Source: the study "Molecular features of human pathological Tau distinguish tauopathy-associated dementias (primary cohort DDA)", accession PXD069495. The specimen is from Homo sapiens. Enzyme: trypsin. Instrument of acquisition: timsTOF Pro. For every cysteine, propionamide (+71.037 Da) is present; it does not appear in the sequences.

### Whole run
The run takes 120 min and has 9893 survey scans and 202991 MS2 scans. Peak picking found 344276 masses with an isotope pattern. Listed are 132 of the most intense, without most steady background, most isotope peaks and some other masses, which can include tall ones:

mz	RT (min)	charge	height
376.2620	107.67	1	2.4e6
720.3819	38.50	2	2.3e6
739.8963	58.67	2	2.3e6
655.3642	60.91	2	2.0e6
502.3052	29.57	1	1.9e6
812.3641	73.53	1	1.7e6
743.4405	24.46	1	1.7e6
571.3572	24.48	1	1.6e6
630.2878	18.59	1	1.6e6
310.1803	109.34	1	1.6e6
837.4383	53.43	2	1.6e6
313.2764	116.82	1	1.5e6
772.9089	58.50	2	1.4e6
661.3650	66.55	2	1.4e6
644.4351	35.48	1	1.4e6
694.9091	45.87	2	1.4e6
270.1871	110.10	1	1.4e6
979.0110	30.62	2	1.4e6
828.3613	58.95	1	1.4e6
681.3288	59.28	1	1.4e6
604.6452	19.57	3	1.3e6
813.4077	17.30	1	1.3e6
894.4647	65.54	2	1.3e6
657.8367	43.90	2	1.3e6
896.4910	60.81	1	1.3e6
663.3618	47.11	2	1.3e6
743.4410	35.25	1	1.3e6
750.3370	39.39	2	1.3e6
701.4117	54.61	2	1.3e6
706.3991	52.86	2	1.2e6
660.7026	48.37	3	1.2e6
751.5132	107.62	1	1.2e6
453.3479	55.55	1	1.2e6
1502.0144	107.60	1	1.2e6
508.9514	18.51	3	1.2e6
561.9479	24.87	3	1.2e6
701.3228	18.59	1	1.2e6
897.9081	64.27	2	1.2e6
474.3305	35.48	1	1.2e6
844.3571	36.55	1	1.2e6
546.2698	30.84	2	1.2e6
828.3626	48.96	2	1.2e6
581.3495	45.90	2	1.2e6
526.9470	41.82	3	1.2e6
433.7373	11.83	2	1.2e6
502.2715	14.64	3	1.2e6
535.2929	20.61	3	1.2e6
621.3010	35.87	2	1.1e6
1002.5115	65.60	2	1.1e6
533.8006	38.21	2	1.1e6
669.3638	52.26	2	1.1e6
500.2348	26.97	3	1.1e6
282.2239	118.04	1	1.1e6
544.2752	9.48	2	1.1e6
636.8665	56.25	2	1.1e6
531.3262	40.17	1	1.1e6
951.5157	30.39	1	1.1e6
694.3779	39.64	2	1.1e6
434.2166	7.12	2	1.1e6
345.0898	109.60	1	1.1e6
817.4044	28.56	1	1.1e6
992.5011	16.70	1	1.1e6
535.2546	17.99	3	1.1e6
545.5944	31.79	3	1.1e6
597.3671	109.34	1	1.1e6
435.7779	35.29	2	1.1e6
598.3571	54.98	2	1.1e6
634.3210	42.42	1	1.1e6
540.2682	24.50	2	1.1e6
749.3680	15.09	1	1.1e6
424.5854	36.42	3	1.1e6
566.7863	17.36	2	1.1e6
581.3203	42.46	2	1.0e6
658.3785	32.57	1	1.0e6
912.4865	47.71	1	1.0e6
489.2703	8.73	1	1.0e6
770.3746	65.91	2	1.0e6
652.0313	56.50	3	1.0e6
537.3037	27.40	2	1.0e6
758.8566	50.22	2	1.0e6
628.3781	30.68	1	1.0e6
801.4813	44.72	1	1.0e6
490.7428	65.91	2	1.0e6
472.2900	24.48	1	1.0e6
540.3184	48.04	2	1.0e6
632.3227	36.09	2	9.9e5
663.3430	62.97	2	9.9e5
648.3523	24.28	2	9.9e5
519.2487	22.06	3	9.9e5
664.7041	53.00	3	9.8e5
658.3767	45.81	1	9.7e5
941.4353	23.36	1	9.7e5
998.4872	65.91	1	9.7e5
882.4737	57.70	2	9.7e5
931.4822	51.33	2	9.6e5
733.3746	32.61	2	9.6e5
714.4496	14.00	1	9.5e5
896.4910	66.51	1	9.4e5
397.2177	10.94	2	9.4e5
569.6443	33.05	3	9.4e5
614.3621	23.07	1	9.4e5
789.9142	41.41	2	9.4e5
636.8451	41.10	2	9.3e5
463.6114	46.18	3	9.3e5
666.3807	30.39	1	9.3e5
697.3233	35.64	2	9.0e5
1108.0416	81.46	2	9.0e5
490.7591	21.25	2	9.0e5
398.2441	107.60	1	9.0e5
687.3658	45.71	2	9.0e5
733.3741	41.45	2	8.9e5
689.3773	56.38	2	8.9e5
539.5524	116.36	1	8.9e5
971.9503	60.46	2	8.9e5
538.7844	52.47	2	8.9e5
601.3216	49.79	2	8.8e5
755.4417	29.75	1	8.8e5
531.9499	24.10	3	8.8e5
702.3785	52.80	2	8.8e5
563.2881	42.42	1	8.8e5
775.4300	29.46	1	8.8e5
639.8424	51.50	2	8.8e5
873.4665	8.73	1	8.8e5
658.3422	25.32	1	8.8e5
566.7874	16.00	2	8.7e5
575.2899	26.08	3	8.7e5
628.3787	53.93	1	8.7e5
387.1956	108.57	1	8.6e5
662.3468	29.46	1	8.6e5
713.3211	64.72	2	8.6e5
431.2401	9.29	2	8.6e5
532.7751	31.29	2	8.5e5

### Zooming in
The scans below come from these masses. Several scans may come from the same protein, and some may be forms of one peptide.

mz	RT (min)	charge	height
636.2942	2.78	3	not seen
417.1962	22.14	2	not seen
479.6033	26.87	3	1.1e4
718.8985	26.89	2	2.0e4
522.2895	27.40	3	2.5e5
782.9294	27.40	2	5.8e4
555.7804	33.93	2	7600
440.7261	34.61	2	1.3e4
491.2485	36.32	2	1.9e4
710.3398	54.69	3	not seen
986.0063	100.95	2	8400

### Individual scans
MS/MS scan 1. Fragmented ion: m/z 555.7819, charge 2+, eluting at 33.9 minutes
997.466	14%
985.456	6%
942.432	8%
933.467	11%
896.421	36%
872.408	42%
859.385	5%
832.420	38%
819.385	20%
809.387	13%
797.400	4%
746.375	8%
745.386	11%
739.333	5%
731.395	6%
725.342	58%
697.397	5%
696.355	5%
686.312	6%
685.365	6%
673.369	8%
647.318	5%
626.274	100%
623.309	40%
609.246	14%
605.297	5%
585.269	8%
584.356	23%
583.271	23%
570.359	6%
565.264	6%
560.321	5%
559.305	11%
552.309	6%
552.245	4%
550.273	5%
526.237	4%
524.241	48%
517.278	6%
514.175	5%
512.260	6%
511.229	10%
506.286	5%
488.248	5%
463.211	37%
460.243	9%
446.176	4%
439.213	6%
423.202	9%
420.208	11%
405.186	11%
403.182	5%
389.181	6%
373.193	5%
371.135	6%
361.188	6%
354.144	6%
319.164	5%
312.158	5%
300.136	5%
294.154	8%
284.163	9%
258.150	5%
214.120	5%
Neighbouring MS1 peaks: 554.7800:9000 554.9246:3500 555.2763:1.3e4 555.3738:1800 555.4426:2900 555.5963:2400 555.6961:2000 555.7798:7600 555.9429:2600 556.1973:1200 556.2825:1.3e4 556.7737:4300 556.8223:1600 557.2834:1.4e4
Peaks accounted for: 524.241: y4; 623.309: y5; 832.420: y7-CH4SO; 896.421: y7; 997.466: y8; 809.387: y6; 745.386: y6-CH4SO; 933.467: y8-CH4SO; 460.243: y4-CH4SO; 284.163: b3-H2O; 605.297: y5-H2O; 312.158: y5(2+); 488.248: b4
ID: LTSWVTEM[+15.9949]K, high

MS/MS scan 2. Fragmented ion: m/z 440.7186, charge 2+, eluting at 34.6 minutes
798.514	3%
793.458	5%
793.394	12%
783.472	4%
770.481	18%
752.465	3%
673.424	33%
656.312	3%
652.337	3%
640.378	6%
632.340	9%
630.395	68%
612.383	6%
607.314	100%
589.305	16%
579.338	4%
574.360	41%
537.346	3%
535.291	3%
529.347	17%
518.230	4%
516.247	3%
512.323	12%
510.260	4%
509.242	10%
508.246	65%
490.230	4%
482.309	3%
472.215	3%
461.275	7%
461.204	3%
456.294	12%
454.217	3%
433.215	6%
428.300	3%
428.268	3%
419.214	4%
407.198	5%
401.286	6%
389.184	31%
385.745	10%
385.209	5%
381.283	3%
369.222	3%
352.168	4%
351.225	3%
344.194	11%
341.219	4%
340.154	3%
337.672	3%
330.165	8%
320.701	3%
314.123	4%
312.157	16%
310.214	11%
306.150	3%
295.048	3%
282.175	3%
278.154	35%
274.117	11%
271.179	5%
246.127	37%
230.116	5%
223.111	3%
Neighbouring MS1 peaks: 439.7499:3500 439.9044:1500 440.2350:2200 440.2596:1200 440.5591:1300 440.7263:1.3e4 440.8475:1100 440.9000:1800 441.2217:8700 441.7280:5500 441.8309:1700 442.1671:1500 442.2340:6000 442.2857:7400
Peaks accounted for: 607.314: y5; 508.246: y4; 246.127: a2; 278.154: y2; 389.184: y3-H2O; 312.157: internal VTE-H2O; 589.305: y5-H2O; 793.394: y6; 274.117: b2; 330.165: internal VTE; 407.198: y3; 490.230: y4-H2O; 516.247: internal WVTE
ID: SWVTEMK, high

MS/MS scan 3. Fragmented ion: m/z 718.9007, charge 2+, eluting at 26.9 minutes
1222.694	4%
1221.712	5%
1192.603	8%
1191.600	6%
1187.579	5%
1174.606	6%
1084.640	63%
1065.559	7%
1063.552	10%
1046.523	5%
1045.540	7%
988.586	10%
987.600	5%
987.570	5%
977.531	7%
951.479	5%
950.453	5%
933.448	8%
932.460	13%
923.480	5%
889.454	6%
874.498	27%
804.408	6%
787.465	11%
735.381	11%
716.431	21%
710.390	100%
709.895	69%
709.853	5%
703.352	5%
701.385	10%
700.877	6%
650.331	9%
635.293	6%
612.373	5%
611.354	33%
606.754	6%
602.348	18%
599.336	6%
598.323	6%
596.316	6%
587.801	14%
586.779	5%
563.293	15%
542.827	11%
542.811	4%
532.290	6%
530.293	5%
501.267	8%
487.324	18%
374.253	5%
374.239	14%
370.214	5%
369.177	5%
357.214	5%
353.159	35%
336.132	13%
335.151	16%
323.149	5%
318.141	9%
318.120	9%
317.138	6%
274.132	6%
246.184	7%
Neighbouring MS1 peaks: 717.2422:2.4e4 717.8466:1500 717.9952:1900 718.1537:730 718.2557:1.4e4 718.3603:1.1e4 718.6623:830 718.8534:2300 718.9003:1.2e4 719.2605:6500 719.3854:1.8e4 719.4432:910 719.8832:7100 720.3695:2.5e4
Peaks accounted for: 710.390: parent-NH3(2+); 709.895: parent-H2O(2+); 1084.640: y10; 353.159: b3; 611.354: y11(2+); 874.498: y8; 716.431: y6; 602.348: y11-H2O(2+); 487.324: y4; 335.151: b3-H2O; 563.293: b5; 374.239: y3; 587.801: b11-NH3(2+); 932.460: b9-H2O; 336.132: b3-NH3; 542.827: y10(2+); 787.465: y7; 1063.552: b10; 650.331: b6; 933.448: b9-NH3; 1192.603: b11 isotope; 1045.540: b10-H2O; 246.184: y2; 598.323: internal PLSATQ; 1174.606: b11-NH3; 804.408: b8-H2O; 1191.600: b11; 596.316: b11(2+); 532.290: b10(2+); 357.214: y3-NH3; 703.352: b7-H2O; 1221.712: y11; 1046.523: b10-NH3; 950.453: b9; 987.570: y9
ID: QSHPLSATQIQVK, high

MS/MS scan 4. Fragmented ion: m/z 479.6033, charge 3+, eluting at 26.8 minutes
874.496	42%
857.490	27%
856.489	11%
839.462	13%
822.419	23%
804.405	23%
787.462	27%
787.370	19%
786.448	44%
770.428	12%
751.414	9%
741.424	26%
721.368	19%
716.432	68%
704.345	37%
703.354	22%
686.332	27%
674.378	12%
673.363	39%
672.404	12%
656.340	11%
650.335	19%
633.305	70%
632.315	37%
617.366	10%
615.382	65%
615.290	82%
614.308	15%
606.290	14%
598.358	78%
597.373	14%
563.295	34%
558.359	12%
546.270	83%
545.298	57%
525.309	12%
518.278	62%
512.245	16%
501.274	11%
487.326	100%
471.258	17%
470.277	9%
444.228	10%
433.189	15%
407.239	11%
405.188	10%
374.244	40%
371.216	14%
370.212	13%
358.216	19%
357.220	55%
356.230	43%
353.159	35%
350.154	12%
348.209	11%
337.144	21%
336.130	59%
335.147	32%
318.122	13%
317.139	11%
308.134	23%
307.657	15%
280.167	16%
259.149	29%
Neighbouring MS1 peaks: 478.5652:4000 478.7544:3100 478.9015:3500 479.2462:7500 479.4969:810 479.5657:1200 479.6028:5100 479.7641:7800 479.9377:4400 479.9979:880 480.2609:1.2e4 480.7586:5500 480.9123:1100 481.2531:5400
The same neutral mass as scan 3, at another charge and at about the same time. Shared peaks include scan 3's b3, b5, b6, y3, y4, y6, y7 and y8.
Peaks accounted for: 487.326: y4; 546.270: b5-NH3; 598.358: y5-NH3; 633.305: b6-NH3; 716.432: y6; 615.382: y5; 336.130: b3-NH3; 357.220: y3-NH3; 356.230: y3-H2O; 874.496: y8; 374.244: y3; 632.315: b6-H2O; 704.345: b7-NH3; 353.159: b3; 563.295: b5; 335.147: b3-H2O; 857.490: y8-NH3; 787.462: y7; 822.419: b8; 804.405: b8-H2O; 703.354: b7-H2O; 650.335: b6; 721.368: b7; 471.258: internal TQIQ; 433.189: b4-NH3; 370.212: internal QIQ; 770.428: y7-NH3; 856.489: y8-H2O
ID: QSHPLSATQIQVK, high

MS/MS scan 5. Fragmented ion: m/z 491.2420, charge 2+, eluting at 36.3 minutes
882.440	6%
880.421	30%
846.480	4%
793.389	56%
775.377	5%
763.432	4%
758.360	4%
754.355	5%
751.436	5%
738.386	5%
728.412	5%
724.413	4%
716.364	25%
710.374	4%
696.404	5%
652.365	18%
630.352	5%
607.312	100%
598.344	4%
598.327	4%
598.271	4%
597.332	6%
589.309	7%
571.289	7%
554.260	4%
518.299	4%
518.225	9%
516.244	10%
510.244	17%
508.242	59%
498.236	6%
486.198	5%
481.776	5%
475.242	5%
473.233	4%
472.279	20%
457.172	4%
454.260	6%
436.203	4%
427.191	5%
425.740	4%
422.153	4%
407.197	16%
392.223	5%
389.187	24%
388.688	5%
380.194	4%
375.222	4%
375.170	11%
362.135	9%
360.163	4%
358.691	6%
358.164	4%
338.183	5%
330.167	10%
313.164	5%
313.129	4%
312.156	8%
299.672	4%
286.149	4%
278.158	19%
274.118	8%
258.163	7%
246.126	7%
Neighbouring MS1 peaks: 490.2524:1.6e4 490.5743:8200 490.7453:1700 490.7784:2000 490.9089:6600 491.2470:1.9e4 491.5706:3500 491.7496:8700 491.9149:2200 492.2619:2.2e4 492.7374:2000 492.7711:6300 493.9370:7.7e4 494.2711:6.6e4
Against scan 2, this peptide measures about 101.05 Da heavier. Shared peaks include scan 2's y2, y3, y4, y5 and y6. Moved by the same mass: that scan's b2 to 375.170 (b3 here).
Peaks accounted for: 607.312: y5; 508.242: y4; 793.389: y6; 880.421: y7; 389.187: y3-H2O; 278.158: y2; 407.197: y3; 375.170: b3; 330.167: internal VTE; 516.244: internal WVTE; 362.135: internal TEM; 274.118: internal SW; 312.156: internal VTE-H2O; 246.126: internal SW-CO; 589.309: y5-H2O; 388.688: y6-NH3(2+); 775.377: y6-H2O
ID: TSWVTEMK, high

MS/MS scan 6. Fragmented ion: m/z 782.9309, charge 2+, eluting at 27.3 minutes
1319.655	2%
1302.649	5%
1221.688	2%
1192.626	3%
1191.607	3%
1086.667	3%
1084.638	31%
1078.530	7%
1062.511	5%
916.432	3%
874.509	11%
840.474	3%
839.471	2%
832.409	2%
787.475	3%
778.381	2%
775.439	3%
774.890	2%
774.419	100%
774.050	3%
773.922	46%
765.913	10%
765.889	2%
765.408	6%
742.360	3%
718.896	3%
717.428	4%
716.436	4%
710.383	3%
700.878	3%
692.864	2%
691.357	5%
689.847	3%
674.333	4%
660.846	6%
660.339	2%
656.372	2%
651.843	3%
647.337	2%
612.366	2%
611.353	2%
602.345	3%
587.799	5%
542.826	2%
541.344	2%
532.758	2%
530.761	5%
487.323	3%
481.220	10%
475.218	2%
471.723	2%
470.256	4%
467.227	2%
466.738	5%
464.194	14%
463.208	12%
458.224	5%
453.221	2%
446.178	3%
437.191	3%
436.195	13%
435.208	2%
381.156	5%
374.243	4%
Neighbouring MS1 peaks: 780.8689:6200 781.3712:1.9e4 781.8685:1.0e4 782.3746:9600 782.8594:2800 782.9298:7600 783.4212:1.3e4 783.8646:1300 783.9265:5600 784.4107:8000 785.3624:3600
Against scan 4, the neutral mass is about 128.06 Da heavier. Shared peaks include that scan's y3, y4, y6, y7 and y8. Shifted by that mass: that scan's b3 to 481.220 (b4 here), b5 to 691.357 (b6 here), b6 to 778.381 (b7 here).
Peaks accounted for: 774.419: parent-NH3(2+); 773.922: parent-H2O(2+); 1084.638: y10; 464.194: b4-NH3; 463.208: b4-H2O; 874.509: y8; 481.220: b4; 1078.530: b10; 587.799: b11-NH3(2+); 1302.649: b12-NH3; 466.738: b9-H2O(2+); 530.761: b10-H2O(2+); 691.357: b6; 674.333: b6-NH3; 374.243: y3; 716.436: y6; 718.896: y13(2+); 710.383: y13-NH3(2+); 1191.607: b11; 602.345: y11-H2O(2+); 487.323: y4; 787.475: y7; 700.878: b13-H2O(2+); 453.221: a4; 542.826: y10(2+); 611.353: y11(2+); 660.339: b12(2+); 778.381: b7; 832.409: b8-NH3; 467.227: b9-NH3(2+); 1319.655: b12; 1221.688: y11
ID: QQSHPLSATQIQVK, high

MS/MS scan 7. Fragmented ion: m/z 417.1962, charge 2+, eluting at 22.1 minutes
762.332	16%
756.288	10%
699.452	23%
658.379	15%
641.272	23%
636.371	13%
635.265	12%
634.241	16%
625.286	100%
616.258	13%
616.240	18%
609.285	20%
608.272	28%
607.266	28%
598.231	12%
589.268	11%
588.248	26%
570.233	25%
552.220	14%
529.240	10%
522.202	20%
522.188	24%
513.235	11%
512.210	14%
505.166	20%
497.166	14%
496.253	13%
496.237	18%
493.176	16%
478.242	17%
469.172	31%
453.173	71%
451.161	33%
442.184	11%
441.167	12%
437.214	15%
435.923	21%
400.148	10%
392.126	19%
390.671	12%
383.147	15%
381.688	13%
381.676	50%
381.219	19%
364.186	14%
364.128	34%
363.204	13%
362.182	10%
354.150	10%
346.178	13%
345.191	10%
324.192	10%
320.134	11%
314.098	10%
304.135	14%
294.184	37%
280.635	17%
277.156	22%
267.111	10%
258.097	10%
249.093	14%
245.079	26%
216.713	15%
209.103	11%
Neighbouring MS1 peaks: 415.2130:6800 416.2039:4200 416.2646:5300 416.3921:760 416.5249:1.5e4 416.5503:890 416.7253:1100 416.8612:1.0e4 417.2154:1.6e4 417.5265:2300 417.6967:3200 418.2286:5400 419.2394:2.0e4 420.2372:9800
Peaks accounted for: 625.286: y5; 453.173: b4; 381.676: y6(2+); 294.184: y2; 469.172: internal HEDS; 607.266: y5-H2O; 522.188: b5-H2O; 277.156: y2-NH3; 381.219: y3; 496.237: y4; 762.332: y6; 304.135: y5-H2O(2+); 364.186: y3-NH3; 363.204: y3-H2O; 209.103: b2; 320.134: b3-H2O
ID: AHEDSFK, fairly high

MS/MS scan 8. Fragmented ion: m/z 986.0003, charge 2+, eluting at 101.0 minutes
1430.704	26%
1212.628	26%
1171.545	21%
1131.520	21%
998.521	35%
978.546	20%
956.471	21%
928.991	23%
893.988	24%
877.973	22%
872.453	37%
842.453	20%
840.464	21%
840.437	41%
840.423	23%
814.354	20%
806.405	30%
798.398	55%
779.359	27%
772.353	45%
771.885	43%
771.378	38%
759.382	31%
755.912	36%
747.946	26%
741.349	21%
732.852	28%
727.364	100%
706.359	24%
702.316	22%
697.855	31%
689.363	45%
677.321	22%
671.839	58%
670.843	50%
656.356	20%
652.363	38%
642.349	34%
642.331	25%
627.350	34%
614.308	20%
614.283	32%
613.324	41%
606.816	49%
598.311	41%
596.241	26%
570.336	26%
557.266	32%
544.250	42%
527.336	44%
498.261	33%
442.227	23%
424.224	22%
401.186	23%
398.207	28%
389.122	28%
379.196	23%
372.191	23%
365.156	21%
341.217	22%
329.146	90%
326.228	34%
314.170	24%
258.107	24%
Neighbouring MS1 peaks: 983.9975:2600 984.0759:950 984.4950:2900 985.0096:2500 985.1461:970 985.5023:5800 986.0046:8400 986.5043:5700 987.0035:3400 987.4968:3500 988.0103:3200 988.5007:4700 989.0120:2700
Peaks accounted for: 727.364: b7; 598.311: b6; 613.324: y6-H2O; 840.437: b8; 998.521: b10; 759.382: y8; 1212.628: b12
ID: ALINADELASDVAGAEALLD, medium

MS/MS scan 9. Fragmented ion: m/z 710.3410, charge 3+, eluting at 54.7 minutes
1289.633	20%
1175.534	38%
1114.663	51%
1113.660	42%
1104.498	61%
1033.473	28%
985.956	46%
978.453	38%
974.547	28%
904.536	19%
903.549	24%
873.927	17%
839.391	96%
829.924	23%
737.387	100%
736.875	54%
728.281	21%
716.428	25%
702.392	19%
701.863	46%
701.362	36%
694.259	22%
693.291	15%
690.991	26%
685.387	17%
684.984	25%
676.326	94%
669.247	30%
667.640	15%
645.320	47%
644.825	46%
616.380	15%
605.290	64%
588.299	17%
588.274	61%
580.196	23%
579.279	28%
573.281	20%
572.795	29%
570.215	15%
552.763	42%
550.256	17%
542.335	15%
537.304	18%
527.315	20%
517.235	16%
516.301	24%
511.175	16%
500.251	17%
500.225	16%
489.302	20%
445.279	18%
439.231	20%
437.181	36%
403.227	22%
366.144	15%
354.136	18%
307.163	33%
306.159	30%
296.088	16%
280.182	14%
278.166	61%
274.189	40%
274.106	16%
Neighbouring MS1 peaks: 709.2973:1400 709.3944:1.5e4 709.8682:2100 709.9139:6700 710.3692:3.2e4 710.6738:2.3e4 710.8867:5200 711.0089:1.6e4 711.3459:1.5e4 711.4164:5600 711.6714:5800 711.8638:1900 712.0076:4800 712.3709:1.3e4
Peaks accounted for: 839.391: y7; 676.326: y6; 605.290: y5; 1104.498: y10; 588.274: y11(2+); 736.875: y14(2+); 644.825: y12(2+); 701.863: y13(2+) isotope; 985.956: y19(2+); 552.763: y10(2+); 274.189: y2; 1175.534: y11; 701.362: y13(2+); 1033.473: y9; 579.279: y11-H2O(2+); 403.227: y3; 728.281: b8; 500.251: y4-H2O; 511.175: b6-H2O; 274.106: b3; 517.235: y9(2+)
ID: SADES[-18.0106]GQALLAAGHYASDEVR, low; SADE[-18.0106]SGQALLAAGHYASDEVR, very low; SAD[-18.0106]ESGQALLAAGHYASDEVR, very low

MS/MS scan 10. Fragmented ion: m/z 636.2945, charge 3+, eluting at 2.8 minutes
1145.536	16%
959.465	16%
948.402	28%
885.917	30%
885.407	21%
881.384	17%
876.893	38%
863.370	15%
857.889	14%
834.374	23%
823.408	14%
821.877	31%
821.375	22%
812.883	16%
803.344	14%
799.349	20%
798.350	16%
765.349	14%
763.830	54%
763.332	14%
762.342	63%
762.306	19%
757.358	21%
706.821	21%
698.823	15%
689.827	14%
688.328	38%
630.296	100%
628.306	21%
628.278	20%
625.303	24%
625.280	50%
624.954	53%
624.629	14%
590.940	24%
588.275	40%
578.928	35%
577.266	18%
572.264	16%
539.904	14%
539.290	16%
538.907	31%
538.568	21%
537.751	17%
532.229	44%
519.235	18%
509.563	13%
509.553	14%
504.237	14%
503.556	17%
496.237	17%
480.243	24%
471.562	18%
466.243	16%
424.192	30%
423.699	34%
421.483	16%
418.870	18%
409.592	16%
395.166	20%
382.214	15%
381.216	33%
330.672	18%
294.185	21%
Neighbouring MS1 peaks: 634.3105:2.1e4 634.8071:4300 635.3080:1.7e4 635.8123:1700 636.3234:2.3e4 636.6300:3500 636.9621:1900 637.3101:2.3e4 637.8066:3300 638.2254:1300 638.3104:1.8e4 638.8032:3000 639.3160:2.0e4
Compared with scan 7, the neutral mass is about 1073.48 Da heavier. Shared peaks include scan 7's y2, y3, y4, y5 and y6.
Peaks accounted for: 630.296: parent-H2O(3+); 762.342: y6; 763.830: b13(2+); 625.280: y5; 532.229: b4; 688.328: y12(2+); 876.893: y15-NH3(2+); 423.699: b7(2+); 381.216: y3; 821.877: y14(2+) isotope; 948.402: y8; 480.243: b8(2+); 821.375: y14(2+); 294.185: y2; 885.407: y15(2+); 395.166: b3; 496.237: y4; 537.751: b9(2+); 798.350: b14-H2O(2+); 959.465: b8; 1145.536: b10
ID: HQEHKGEIDAHEDSFK, high

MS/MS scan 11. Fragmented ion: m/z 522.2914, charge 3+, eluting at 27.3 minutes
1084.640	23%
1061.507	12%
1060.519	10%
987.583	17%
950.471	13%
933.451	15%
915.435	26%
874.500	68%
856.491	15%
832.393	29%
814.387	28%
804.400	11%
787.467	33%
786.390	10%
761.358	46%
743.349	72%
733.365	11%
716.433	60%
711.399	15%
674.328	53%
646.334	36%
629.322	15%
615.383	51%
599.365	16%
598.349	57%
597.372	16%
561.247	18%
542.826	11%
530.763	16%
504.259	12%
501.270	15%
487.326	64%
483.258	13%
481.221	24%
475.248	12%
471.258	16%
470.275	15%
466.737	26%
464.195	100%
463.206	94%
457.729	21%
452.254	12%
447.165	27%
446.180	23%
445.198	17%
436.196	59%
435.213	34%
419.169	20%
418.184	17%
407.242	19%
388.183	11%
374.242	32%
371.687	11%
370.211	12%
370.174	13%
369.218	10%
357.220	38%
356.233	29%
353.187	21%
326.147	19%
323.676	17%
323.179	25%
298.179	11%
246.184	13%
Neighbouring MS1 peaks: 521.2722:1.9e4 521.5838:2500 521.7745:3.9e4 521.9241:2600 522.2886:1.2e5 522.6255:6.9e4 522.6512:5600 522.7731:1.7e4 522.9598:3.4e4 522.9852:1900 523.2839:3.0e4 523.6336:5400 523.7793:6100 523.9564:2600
The same neutral mass as scan 6, at another charge and at about the same time. The peaks in common include that scan's b4, y3, y4, y6, y7, y8, y10 and y10(2+).
Peaks accounted for: 464.195: b4-NH3; 463.206: b4-H2O; 874.500: y8; 487.326: y4; 716.433: y6; 598.349: y5-NH3; 674.328: b6-NH3; 615.383: y5; 761.358: b7-NH3; 357.220: y3-NH3; 787.467: y7; 374.242: y3; 832.393: b8-NH3; 356.233: y3-H2O; 466.737: b9-H2O(2+); 481.221: b4; 1084.640: y10; 326.147: b3-H2O; 561.247: b5-NH3; 987.583: y9; 471.258: internal TQIQ; 530.763: b10-H2O(2+); 933.451: b9-NH3; 856.491: y8-H2O; 246.184: y2; 950.471: b9; 1061.507: b10-NH3; 370.211: internal QIQ; 388.183: internal SATQ; 298.179: internal PLS; 542.826: y10(2+); 1060.519: b10-H2O
ID: QQSHPLSATQIQVK, high

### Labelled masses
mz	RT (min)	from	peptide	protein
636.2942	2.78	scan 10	HQEHKGEIDAHEDSFK	SPTAN1
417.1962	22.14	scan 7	AHEDSFK	SPTAN1
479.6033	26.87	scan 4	QSHPLSATQIQVK	SPTAN1
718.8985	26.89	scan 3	QSHPLSATQIQVK	SPTAN1
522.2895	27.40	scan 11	QQSHPLSATQIQVK	SPTAN1
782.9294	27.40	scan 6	QQSHPLSATQIQVK	SPTAN1
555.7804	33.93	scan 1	LTSWVTEM[+15.9949]K	SPTAN1
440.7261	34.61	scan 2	SWVTEMK	SPTAN1
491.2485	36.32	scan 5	TSWVTEMK	SPTAN1
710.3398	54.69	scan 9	SADES[-18.0106]GQALLAAGHYASDEVR (site uncertain)	SPTAN1
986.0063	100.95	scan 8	ALINADELASDVAGAEALLD (uncertain)	SPTAN1, if the peptide is right

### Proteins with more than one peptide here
- Scans 1, 2, 3, 4, 5, 6, 7, 9, 10 and 11: 8 peptides of Spectrin alpha chain, non-erythrocytic 1 (SPTAN1, Q13813). These scans cover residues 322-335, 373-381 and 403-439 of its 2472 residues. Scan 8 may belong here too.